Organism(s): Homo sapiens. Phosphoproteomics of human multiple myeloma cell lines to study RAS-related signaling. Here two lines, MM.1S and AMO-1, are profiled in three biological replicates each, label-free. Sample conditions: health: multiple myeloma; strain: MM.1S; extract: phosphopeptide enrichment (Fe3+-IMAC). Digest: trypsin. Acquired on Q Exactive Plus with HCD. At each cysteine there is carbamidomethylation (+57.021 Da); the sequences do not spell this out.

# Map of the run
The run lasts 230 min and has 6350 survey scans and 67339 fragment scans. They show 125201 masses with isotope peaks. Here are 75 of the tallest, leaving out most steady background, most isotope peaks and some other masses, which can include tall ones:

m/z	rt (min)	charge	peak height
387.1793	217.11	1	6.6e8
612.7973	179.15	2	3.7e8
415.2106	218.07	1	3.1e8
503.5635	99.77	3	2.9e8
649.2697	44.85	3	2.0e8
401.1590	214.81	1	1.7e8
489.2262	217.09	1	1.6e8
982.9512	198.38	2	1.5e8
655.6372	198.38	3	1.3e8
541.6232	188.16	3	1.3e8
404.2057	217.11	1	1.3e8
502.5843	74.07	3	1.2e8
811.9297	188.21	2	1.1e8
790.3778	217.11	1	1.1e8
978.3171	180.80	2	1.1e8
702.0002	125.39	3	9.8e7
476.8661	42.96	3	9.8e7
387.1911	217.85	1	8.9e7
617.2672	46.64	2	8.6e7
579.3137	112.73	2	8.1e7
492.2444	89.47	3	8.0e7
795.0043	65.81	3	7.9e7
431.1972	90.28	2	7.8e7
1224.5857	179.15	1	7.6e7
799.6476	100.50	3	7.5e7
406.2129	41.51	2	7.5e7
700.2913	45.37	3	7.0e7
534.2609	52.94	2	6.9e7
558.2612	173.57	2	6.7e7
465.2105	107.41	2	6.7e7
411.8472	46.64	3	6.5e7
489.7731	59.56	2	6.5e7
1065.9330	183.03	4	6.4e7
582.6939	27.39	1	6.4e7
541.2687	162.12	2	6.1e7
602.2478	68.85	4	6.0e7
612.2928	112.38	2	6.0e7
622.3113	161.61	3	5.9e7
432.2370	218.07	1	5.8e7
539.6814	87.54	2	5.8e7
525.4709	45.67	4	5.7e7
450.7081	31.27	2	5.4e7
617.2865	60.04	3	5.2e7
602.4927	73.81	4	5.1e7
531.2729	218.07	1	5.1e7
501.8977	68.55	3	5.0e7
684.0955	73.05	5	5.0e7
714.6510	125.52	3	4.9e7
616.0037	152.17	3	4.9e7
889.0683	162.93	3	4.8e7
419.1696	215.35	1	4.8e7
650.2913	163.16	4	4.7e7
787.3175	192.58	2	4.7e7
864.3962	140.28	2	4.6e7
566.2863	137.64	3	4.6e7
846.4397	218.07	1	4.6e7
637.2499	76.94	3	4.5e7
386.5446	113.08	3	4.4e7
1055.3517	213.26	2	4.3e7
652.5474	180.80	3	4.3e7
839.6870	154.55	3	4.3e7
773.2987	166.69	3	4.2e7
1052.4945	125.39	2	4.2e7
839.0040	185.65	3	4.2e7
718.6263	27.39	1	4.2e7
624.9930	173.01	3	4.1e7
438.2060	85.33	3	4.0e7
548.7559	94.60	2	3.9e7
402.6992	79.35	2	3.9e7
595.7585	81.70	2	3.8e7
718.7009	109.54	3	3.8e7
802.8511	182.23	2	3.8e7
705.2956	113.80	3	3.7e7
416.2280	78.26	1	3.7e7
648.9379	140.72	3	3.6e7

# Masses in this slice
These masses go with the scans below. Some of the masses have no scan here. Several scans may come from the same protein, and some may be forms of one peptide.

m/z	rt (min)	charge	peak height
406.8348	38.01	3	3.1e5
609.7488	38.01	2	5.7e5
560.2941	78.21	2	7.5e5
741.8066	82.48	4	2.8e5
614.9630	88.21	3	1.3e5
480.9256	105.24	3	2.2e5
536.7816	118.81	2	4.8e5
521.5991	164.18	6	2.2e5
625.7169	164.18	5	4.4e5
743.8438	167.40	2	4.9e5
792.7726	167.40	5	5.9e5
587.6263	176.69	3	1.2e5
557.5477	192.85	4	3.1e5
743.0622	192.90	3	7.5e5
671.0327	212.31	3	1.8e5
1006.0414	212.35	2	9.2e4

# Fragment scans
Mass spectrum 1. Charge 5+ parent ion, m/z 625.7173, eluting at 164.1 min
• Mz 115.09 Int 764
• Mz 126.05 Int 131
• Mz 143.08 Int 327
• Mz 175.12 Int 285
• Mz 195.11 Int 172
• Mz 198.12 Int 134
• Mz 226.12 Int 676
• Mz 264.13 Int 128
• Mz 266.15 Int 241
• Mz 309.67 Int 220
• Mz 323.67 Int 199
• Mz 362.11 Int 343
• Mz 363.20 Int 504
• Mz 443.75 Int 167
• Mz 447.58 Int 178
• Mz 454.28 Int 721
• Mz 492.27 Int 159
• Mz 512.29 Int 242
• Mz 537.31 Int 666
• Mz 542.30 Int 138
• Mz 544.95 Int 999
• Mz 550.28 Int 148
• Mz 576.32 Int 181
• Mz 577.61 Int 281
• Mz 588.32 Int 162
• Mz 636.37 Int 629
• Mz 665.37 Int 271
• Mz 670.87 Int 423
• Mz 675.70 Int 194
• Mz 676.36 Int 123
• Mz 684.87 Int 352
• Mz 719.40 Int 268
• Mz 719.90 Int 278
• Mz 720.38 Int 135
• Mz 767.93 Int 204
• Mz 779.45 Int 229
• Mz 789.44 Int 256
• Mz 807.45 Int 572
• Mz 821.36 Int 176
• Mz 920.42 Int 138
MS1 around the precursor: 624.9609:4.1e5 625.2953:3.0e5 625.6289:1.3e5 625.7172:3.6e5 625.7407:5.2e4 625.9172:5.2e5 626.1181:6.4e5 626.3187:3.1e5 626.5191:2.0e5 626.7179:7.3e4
First choice: AATAARPPAPPPAPQPPS[Phospho]PTPS[Phospho]PPRPTLAR (more likely than not); alternatively AATAARPPAPPPAPQPPSPT[Phospho]PS[Phospho]PPRPTLAR (less likely)
Marked peaks for the first candidate:
175.12: y(1)
454.28: y(8)²⁺
577.61: y(15)³⁺
143.08: b(2)
542.30: b(6)
807.45: b(9)
537.31: y(10)-H3PO4²⁺
636.37: y(12)-H3PO4²⁺
226.12: b(3)-H2O
789.44: b(9)-H2O
443.75: b(10)-H2O²⁺
492.27: b(11)-H2O²⁺
576.32: b(13)-H2O²⁺
115.09: a(2)
195.11: int(PP)
266.15: int(PPA)
362.11: int(PPS[Phospho])
363.20: int(PPAP)
588.32: int(PPPAPQ)

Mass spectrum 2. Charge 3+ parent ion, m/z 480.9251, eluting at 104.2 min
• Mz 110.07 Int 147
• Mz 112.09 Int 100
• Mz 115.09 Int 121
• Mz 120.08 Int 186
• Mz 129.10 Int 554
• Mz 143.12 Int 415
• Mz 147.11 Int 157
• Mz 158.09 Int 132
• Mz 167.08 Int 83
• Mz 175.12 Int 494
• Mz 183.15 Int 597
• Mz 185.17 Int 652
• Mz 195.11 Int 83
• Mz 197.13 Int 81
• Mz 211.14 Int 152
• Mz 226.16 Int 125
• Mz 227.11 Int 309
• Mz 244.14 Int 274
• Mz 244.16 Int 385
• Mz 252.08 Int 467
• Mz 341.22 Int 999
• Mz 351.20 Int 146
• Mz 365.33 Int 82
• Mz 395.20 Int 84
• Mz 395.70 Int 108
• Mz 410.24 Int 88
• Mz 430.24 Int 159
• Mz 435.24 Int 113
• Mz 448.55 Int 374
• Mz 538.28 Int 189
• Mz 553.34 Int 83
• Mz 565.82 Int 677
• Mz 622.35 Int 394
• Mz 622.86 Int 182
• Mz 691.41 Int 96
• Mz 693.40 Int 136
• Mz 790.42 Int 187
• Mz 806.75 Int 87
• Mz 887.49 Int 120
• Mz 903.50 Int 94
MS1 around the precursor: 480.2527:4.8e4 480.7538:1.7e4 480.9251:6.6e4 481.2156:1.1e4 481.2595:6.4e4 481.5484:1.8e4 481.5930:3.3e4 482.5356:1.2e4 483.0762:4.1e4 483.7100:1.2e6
First choice: unidentified

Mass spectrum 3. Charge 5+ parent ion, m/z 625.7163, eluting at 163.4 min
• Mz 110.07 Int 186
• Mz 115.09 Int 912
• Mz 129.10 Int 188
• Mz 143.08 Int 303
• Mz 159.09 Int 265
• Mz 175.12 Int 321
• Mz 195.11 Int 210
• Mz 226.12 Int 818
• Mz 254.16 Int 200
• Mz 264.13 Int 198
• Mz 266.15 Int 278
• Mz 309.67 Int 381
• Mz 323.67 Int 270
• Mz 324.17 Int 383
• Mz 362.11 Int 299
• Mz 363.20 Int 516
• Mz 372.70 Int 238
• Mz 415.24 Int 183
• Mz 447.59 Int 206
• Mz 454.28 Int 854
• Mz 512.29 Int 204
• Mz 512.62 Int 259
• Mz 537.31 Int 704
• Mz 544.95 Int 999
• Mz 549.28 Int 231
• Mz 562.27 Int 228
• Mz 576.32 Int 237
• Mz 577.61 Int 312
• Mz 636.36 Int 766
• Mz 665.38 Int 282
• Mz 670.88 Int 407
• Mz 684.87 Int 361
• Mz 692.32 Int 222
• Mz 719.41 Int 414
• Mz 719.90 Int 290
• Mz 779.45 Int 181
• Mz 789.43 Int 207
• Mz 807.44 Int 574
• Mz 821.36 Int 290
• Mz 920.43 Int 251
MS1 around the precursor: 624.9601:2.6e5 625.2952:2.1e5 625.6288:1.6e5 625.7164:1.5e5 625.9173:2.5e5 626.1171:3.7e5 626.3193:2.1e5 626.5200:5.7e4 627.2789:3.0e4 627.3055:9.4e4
First choice: AATAARPPAPPPAPQPPS[Phospho]PTPS[Phospho]PPRPTLAR (about even); alternatively AAT[Phospho]AARPPAPPPAPQPPSPTPS[Phospho]PPRPTLAR (less likely)
Marked peaks for the first candidate:
175.12: y(1)
454.28: y(8)²⁺
577.61: y(15)³⁺
143.08: b(2)
807.44: b(9)
537.31: y(10)-H3PO4²⁺
636.36: y(12)-H3PO4²⁺
226.12: b(3)-H2O
789.43: b(9)-H2O
576.32: b(13)-H2O²⁺
115.09: a(2)
779.45: a(9)
195.11: int(PP)
254.16: int(RP)
266.15: int(PPA)
362.11: int(PPS[Phospho])
363.20: int(PPAP)

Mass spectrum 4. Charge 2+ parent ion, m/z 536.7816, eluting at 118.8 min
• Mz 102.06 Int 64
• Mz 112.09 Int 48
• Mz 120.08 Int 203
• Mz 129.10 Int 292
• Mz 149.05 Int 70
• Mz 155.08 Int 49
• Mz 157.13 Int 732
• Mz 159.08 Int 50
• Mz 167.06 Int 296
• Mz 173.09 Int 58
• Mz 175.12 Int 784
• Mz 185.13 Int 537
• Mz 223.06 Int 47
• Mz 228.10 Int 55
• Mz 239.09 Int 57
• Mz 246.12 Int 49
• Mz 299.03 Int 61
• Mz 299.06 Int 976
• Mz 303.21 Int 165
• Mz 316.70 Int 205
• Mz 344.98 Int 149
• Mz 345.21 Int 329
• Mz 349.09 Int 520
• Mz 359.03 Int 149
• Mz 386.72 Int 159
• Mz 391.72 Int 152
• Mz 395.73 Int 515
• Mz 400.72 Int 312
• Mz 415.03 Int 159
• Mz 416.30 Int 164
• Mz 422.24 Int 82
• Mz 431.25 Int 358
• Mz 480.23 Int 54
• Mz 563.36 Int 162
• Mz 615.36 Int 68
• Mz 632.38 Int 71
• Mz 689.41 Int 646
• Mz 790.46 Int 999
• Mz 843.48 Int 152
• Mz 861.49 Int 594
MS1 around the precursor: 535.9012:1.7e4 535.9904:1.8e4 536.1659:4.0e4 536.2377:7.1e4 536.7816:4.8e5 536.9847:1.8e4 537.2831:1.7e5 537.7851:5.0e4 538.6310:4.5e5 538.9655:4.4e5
First choice: IATGS[Phospho]FLKR (almost certain)
Marked peaks:
175.12: y(1)
303.21: y(2)
416.30: y(3)
563.36: y(4)
480.23: y(8)²⁺
185.13: b(2)
632.38: y(5)-H3PO4
316.70: y(5)-H3PO4²⁺
689.41: y(6)-H3PO4
345.21: y(6)-H3PO4²⁺
790.46: y(7)-H3PO4
395.73: y(7)-H3PO4²⁺
861.49: y(8)-H3PO4
431.25: y(8)-H3PO4²⁺
157.13: a(2)
155.08: int(AT-H2O)
159.08: int(TG)
173.09: int(AT)
112.09: imm(R-NH3)
120.08: imm(F)

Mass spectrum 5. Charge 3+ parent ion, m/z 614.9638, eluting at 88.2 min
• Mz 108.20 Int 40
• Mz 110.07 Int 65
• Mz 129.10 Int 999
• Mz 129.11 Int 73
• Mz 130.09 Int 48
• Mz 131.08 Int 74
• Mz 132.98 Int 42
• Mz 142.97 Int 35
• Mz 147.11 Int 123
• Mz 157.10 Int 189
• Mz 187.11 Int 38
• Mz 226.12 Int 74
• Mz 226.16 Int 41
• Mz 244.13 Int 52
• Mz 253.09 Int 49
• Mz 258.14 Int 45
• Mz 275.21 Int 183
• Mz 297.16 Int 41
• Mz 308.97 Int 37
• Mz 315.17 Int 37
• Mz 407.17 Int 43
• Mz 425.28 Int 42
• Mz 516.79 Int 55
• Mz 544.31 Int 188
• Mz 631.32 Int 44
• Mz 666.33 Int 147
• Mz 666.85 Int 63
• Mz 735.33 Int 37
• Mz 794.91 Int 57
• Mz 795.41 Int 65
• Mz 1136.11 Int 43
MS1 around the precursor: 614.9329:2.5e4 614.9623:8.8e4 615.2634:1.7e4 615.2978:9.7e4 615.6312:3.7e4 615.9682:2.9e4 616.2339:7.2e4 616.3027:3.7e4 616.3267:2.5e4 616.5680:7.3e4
First choice: GVSAVAGPHDIGAS[Phospho]PGDKK (highly likely)
Marked peaks:
147.11: y(1)
275.21: y(2)
544.31: y(5)
157.10: b(2)
244.13: b(3)
315.17: b(4)
130.09: y(1)-NH3
187.11: y(3)-NH3²⁺
666.33: y(14)-H3PO4²⁺
794.91: y(17)-H3PO4²⁺
226.12: b(3)-H2O
297.16: b(4)-H2O
129.10: a(2)
253.09: int(HD)
258.14: int(VSA)
407.17: int(GPHD)
110.07: imm(H)
795.41: y(17)-H3PO4²⁺ iso1

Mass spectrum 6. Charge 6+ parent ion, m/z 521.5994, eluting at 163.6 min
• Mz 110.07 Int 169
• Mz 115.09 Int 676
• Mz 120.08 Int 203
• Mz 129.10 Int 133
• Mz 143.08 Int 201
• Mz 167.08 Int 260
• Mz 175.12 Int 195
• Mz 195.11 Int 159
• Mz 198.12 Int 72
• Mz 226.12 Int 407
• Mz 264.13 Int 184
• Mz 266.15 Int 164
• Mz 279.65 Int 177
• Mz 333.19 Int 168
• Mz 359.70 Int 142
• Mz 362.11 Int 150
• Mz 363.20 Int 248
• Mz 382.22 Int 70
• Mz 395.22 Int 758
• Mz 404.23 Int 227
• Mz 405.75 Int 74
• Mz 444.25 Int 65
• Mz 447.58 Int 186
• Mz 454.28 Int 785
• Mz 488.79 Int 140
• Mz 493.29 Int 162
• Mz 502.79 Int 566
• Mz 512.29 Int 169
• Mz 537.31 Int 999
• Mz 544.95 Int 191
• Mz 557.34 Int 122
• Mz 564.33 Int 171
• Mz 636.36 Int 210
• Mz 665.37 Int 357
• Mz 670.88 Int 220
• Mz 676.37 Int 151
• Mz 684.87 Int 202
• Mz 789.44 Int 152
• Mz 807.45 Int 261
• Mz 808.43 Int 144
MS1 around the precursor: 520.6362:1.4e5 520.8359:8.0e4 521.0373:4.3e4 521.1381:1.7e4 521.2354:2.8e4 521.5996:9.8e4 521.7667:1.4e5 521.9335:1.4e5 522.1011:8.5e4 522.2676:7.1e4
First choice: AATAARPPAPPPAPQPPS[Phospho]PTPS[Phospho]PPRPTLAR (more likely than not); alternatively AAT[Phospho]AARPPAPPPAPQPPSPTPS[Phospho]PPRPTLAR (less likely)
Marked peaks for the first candidate:
175.12: y(1)
557.34: y(5)
405.75: y(7)²⁺
454.28: y(8)²⁺
143.08: b(2)
807.45: b(9)
404.23: b(9)²⁺
488.79: y(9)-H3PO4²⁺
537.31: y(10)-H3PO4²⁺
636.36: y(12)-H3PO4²⁺
226.12: b(3)-H2O
359.70: b(8)-H2O²⁺
789.44: b(9)-H2O
395.22: b(9)-H2O²⁺
115.09: a(2)
195.11: int(PP)
266.15: int(PPA)
362.11: int(PPS[Phospho])
363.20: int(PPAP)

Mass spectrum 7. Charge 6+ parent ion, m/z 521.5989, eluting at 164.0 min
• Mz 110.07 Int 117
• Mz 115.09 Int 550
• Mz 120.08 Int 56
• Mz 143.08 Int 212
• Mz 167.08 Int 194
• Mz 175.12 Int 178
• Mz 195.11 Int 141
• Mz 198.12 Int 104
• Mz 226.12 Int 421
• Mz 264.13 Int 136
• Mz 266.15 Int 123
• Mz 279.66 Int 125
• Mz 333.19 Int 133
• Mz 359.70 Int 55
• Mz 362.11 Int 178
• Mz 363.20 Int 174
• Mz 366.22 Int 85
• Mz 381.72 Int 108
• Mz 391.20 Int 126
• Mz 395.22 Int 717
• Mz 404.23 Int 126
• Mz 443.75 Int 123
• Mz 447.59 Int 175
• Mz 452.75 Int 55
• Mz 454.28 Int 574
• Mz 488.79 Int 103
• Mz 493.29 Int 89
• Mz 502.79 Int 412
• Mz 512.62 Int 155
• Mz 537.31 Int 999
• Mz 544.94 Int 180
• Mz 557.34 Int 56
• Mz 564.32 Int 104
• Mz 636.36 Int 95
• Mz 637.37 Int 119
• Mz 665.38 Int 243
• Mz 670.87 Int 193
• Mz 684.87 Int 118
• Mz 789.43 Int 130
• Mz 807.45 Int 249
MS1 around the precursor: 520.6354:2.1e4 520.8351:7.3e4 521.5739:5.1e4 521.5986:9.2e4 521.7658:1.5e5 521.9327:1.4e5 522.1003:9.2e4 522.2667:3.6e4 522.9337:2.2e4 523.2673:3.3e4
First choice: AATAARPPAPPPAPQPPS[Phospho]PTPS[Phospho]PPRPTLAR (more likely than not); alternatively AAT[Phospho]AARPPAPPPAPQPPSPTPS[Phospho]PPRPTLAR (less likely)
Marked peaks for the first candidate:
175.12: y(1)
557.34: y(5)
454.28: y(8)²⁺
391.20: y(10)³⁺
143.08: b(2)
807.45: b(9)
404.23: b(9)²⁺
452.75: b(10)²⁺
488.79: y(9)-H3PO4²⁺
537.31: y(10)-H3PO4²⁺
636.36: y(12)-H3PO4²⁺
226.12: b(3)-H2O
359.70: b(8)-H2O²⁺
789.43: b(9)-H2O
395.22: b(9)-H2O²⁺
443.75: b(10)-H2O²⁺
115.09: a(2)
195.11: int(PP)
266.15: int(PPA)
362.11: int(PPS[Phospho])
363.20: int(PPAP)

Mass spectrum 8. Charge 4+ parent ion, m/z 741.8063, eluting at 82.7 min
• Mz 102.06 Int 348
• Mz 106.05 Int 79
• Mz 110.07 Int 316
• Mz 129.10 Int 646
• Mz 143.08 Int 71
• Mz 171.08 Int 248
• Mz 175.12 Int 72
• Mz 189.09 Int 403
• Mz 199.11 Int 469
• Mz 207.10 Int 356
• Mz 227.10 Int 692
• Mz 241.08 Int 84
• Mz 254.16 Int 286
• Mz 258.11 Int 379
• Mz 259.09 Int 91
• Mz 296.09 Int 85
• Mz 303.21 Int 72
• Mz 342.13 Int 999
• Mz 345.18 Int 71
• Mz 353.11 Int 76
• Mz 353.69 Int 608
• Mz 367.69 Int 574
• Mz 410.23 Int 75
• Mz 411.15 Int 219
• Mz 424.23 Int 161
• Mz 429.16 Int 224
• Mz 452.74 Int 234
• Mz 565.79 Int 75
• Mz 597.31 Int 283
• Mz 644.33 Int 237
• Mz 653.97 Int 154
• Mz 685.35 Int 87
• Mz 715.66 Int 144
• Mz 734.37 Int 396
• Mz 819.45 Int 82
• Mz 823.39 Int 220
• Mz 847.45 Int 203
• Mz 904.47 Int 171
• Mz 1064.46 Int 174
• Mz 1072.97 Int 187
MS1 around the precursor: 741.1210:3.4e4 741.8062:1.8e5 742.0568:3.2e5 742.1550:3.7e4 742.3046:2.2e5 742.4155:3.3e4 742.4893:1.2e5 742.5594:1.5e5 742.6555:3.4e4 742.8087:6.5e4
First choice: RPGTQGHLGPEKEEEES[Phospho]DGEPEDSSTS (more likely than not); alternatively RPGTQGHLGPEKEEEESDGEPEDS[Phospho]STS (less likely); alternatively RPGTQGHLGPEKEEEESDGEPEDSS[Phospho]TS (less likely)
Marked peaks for the first candidate:
106.05: y(1)
207.10: y(2)
254.16: b(2)
597.31: b(6)
734.37: b(7)
367.69: b(7)²⁺
847.45: b(8)
424.23: b(8)²⁺
904.47: b(9)
452.74: b(9)²⁺
565.79: b(11)²⁺
823.39: b(15)²⁺
189.09: y(2)-H2O
685.35: b(13)-H2O²⁺
1072.97: b(20)-H3PO4²⁺
819.45: a(8)
342.13: int(PED)
429.16: int(PEDS)
102.06: imm(E)
110.07: imm(H)

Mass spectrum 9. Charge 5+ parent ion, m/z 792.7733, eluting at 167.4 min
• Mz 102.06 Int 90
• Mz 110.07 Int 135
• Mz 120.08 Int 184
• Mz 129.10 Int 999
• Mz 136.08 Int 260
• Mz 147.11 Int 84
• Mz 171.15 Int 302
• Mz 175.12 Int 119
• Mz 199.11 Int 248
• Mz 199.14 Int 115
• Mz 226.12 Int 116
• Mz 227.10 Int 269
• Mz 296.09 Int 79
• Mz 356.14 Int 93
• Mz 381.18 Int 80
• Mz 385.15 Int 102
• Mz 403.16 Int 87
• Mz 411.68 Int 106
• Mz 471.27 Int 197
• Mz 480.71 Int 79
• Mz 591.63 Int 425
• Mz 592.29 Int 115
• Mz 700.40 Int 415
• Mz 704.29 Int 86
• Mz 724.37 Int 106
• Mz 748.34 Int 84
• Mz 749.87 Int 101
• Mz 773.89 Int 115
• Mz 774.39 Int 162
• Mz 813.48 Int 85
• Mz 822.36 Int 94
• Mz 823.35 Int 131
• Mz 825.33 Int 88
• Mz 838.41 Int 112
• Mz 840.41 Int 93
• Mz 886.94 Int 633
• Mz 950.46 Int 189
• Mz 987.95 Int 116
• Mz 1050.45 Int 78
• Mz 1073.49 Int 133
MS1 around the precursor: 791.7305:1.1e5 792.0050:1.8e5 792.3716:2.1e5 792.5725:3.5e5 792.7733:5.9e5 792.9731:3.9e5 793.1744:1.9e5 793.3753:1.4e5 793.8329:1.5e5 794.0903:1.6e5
First choice: VVKPESNDKETEAAYES[Phospho]DIPEELCGHHLPQQSLK at M+2 (about even); alternatively VVKPESNDKETEAAY[Phospho]ESDIPEELCGHHLPQQSLK at M+2 (less likely); alternatively VVKPES[Phospho]NDKETEAAYESDIPEELCGHHLPQQSLK at M+2 (less likely); alternatively VVKPESNDKET[Phospho]EAAYESDIPEELCGHHLPQQSLK at M+2 (less likely)
Marked peaks for the first candidate:
147.11: y(1)
700.40: y(6)
813.48: y(7)
773.89: y(13)²⁺
838.41: y(14)²⁺
886.94: y(15)²⁺
591.63: y(15)³⁺
199.14: b(2)
749.87: b(14)²⁺
129.10: y(1)-H2O
987.95: b(18)-H3PO4²⁺
171.15: a(2)
199.11: int(PE-CO)
226.12: int(PQ)
227.10: int(PE)
356.14: int(PEE)
385.15: int(ELC-H2O)
403.16: int(ELC)
102.06: imm(E)
110.07: imm(H)
136.08: imm(Y)
774.39: y(13)²⁺ iso1

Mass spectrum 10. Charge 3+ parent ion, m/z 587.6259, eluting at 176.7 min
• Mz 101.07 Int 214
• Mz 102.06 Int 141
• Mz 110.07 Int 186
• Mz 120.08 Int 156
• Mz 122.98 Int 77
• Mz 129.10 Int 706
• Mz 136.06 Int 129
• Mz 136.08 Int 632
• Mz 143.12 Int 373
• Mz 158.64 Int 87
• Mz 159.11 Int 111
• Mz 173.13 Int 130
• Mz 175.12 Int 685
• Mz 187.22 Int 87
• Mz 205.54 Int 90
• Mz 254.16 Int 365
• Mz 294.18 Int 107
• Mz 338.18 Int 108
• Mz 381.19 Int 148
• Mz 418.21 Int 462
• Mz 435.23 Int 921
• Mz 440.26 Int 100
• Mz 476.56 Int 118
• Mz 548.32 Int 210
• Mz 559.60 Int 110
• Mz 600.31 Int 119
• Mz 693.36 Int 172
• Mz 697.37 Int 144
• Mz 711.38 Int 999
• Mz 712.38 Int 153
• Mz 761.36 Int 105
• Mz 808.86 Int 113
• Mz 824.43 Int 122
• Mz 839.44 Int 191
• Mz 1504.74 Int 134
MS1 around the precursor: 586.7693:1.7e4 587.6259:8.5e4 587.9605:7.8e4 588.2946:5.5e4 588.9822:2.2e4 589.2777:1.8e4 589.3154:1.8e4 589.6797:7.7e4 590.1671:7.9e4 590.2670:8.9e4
First choice: KLSEPSS[Phospho]LQYLPYR (less likely); alternatively KLS[Phospho]EPSSLQYLPYR (less likely); alternatively KLSEPS[Phospho]SLQYLPYR (less likely)
Marked peaks for the first candidate:
175.12: y(1)
338.18: y(2)
435.23: y(3)
548.32: y(4)
711.38: y(5)
839.44: y(6)
418.21: y(3)-NH3
101.07: imm(Q)
102.06: imm(E)
136.08: imm(Y)

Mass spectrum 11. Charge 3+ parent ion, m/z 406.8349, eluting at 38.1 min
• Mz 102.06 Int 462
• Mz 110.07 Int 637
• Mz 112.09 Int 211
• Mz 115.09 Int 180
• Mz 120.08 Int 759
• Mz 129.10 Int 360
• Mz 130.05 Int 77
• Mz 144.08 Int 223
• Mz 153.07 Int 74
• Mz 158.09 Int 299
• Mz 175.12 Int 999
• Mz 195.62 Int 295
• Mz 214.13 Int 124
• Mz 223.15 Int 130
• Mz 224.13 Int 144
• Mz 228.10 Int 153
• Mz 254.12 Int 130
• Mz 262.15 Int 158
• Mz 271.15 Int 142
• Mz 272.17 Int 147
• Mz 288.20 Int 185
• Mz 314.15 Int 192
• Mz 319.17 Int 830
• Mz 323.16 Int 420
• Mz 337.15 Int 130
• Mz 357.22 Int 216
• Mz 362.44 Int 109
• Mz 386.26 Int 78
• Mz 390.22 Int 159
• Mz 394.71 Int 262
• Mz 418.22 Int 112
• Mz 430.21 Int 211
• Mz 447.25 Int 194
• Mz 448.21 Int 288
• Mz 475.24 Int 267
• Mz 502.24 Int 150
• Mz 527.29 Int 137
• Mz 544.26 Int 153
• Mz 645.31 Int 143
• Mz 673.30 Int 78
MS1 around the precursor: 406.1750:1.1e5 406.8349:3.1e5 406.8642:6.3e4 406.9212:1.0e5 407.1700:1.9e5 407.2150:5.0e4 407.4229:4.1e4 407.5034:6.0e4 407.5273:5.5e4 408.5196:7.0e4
First choice: GRGFGS[Phospho]EEGSR (almost certain)
Marked peaks:
175.12: y(1)
262.15: y(2)
319.17: y(3)
448.21: y(4)
214.13: b(2)
271.15: b(3)
418.22: b(4)
475.24: b(5)
158.09: y(1)-NH3
430.21: y(4)-H2O
254.12: b(3)-NH3
544.26: b(6)-H3PO4
673.30: b(7)-H3PO4
337.15: b(7)-H3PO4²⁺
390.22: a(4)
447.25: a(5)
102.06: imm(E)
112.09: imm(R-NH3)
120.08: imm(F)

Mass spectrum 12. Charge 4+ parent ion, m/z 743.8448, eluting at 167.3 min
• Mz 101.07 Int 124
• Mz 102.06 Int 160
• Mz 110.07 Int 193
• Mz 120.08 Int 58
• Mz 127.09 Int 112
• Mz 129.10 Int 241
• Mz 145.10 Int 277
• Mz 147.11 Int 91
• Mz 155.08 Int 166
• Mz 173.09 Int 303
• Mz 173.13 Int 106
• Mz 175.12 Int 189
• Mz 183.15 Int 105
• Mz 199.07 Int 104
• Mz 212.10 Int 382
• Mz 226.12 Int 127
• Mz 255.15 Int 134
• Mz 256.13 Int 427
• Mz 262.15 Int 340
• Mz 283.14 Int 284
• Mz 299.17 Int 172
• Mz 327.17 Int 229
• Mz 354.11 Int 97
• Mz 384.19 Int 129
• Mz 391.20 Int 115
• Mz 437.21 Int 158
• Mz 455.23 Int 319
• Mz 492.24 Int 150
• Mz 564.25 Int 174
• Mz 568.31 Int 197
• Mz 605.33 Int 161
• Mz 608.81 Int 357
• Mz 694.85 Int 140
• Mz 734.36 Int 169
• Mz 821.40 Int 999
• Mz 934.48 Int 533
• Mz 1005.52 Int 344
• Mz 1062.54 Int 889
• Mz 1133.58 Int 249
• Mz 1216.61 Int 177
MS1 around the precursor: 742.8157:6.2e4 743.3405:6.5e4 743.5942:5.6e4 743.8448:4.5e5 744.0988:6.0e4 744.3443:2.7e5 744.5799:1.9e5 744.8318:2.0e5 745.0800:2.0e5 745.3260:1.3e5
First choice: no peptide assigned

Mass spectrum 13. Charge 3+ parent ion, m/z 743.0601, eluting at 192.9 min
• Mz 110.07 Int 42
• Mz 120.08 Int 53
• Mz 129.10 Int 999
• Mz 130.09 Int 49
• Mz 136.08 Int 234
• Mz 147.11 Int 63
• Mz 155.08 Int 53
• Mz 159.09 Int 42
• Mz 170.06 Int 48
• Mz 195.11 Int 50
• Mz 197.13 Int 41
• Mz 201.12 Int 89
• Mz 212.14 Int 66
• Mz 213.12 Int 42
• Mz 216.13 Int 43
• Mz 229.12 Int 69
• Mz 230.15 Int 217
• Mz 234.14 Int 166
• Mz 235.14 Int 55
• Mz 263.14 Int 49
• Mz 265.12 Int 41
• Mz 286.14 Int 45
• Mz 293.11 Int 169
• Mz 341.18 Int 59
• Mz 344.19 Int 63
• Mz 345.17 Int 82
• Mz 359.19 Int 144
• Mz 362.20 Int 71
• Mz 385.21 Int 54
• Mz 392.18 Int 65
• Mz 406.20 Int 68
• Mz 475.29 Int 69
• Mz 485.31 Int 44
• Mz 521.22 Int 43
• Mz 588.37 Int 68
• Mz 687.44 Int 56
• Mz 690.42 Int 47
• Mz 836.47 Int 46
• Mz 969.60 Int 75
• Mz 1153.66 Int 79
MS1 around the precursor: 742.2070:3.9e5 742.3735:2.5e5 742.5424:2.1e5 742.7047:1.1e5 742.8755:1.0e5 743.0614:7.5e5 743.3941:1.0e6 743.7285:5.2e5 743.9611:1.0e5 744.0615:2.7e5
First choice: TKEVYELLDS[Phospho]PGKVLLQSK (almost certain)
Marked peaks:
147.11: y(1)
234.14: y(2)
362.20: y(3)
475.29: y(4)
588.37: y(5)
687.44: y(6)
969.60: y(9)
485.31: y(9)²⁺
230.15: b(2)
359.19: b(3)
129.10: y(1)-H2O
130.09: y(1)-NH3
216.13: y(2)-H2O
344.19: y(3)-H2O
345.17: y(3)-NH3
1153.66: y(11)-H3PO4
690.42: y(13)-H3PO4²⁺
836.47: y(15)-H3PO4²⁺
212.14: b(2)-H2O
213.12: b(2)-NH3
341.18: b(3)-H2O
155.08: int(PG)
201.12: int(EV-CO)
229.12: int(EV)
235.14: int(VY-CO)
263.14: int(VY)
265.12: int(YE-CO)
293.11: int(YE)
392.18: int(EVY)
406.20: int(YEL)
521.22: int(EVYE)
136.08: imm(Y)

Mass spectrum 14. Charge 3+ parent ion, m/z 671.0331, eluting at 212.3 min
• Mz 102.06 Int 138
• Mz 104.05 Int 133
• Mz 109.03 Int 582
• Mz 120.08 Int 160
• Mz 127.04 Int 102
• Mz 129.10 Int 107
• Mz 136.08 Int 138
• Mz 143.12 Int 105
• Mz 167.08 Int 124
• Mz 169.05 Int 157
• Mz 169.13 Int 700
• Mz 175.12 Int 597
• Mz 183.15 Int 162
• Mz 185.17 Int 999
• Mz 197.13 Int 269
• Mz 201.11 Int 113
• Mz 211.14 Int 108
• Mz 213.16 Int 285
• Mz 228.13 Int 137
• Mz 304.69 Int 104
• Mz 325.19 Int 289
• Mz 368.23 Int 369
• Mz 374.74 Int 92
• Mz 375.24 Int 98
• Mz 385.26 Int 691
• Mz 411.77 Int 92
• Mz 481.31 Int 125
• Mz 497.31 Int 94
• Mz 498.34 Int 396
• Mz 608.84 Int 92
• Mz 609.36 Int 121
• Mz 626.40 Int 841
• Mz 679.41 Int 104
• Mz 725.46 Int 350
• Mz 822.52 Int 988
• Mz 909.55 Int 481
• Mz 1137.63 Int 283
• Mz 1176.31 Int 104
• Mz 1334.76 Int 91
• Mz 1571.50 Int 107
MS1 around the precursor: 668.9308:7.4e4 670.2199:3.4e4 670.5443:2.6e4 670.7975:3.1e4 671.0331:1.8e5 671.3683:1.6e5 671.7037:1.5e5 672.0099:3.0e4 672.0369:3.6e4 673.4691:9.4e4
First choice: LVGLNLS[Phospho]PPMSPVQLPLR (almost certain)
Marked peaks:
175.12: y(1)
385.26: y(3)
498.34: y(4)
626.40: y(5)
725.46: y(6)
822.52: y(7)
411.77: y(7)²⁺
909.55: y(8)
1137.63: y(10)
213.16: b(2)
497.31: b(5)
368.23: y(3)-NH3
481.31: y(4)-NH3
609.36: y(5)-NH3
608.84: y(11)-H2O²⁺
679.41: b(7)-H3PO4
185.17: a(2)
169.13: int(PV-CO)
183.15: int(LP-CO)
197.13: int(PV)
211.14: int(LP)
228.13: int(LN)
325.19: int(PVQ)
104.05: imm(M)

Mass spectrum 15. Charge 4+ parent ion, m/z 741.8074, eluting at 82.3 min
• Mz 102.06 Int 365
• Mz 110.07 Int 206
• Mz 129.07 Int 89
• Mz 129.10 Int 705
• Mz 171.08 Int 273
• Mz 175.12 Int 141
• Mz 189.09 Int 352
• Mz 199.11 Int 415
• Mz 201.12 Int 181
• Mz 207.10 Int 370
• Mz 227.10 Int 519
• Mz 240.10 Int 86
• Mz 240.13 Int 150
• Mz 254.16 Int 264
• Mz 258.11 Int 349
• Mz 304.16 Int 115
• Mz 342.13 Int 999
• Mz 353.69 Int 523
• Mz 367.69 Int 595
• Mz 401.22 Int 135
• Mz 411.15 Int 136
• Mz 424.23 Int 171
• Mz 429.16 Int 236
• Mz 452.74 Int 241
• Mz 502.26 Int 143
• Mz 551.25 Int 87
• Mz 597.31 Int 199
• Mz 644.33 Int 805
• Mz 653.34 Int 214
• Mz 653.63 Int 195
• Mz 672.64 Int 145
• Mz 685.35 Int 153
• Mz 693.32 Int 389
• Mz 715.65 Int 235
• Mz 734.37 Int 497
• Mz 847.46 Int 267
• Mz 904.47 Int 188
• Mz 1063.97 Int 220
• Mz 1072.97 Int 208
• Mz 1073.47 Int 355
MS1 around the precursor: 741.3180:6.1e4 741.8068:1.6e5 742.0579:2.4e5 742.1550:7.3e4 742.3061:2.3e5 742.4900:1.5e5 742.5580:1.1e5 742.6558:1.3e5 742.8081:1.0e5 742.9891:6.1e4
First choice: RPGTQGHLGPEKEEEES[Phospho]DGEPEDSSTS (about even); alternatively RPGTQGHLGPEKEEEESDGEPEDS[Phospho]STS (less likely); alternatively RPGTQGHLGPEKEEEESDGEPEDSS[Phospho]TS (less likely)
Marked peaks for the first candidate:
207.10: y(2)
254.16: b(2)
597.31: b(6)
734.37: b(7)
367.69: b(7)²⁺
847.46: b(8)
424.23: b(8)²⁺
904.47: b(9)
452.74: b(9)²⁺
189.09: y(2)-H2O
685.35: b(13)-H2O²⁺
1072.97: b(20)-H3PO4²⁺
342.13: int(PED)
429.16: int(PEDS)
102.06: imm(E)
110.07: imm(H)
1073.47: b(20)-H3PO4²⁺ iso1

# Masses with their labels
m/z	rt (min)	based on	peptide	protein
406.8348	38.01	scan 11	GRGFGS[Phospho]EEGSR	RBM8A
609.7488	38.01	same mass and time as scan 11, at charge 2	GRGFGS[Phospho]EEGSR	RBM8A
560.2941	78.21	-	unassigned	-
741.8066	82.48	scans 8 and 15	RPGTQGHLGPEKEEEES[Phospho]DGEPEDSSTS (site uncertain)	DIS3L2
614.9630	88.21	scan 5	GVSAVAGPHDIGAS[Phospho]PGDKK	DIS3L2
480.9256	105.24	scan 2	unassigned	-
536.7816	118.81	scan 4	IATGS[Phospho]FLKR	PAICS
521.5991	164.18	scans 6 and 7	AATAARPPAPPPAPQPPS[Phospho]PTPS[Phospho]PPRPTLAR (site uncertain)	AKT1S1
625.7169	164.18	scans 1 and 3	AATAARPPAPPPAPQPPS[Phospho]PTPS[Phospho]PPRPTLAR (site uncertain)	AKT1S1
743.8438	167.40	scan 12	unassigned	-
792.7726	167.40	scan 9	VVKPESNDKETEAAYES[Phospho]DIPEELCGHHLPQQSLK at M+2 (site uncertain)	DIS3L2
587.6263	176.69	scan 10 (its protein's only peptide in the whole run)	KLSEPSS[Phospho]LQYLPYR (site uncertain)	HMGCR (rests on one peptide)
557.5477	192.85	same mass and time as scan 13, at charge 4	TKEVYELLDS[Phospho]PGKVLLQSK	PAICS
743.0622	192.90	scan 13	TKEVYELLDS[Phospho]PGKVLLQSK	PAICS
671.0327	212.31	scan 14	LVGLNLS[Phospho]PPMSPVQLPLR	SPICE1
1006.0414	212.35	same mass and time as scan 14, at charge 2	LVGLNLS[Phospho]PPMSPVQLPLR	SPICE1

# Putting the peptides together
- Scans 4 and 13: 2 peptides of Bifunctional phosphoribosylaminoimidazole carboxylase/phosphoribosylaminoimidazole succinocarboxamide synthetase (PAICS, P22234). These scans cover residues 18-36 and 103-111 of its 425 residues.
- Scans 5, 8, 9 and 15: 3 peptides of DIS3-like exonuclease 2 (DIS3L2, Q8IYB7). These scans cover residues 18-36, 123-156 and 859-885 of its 885 residues.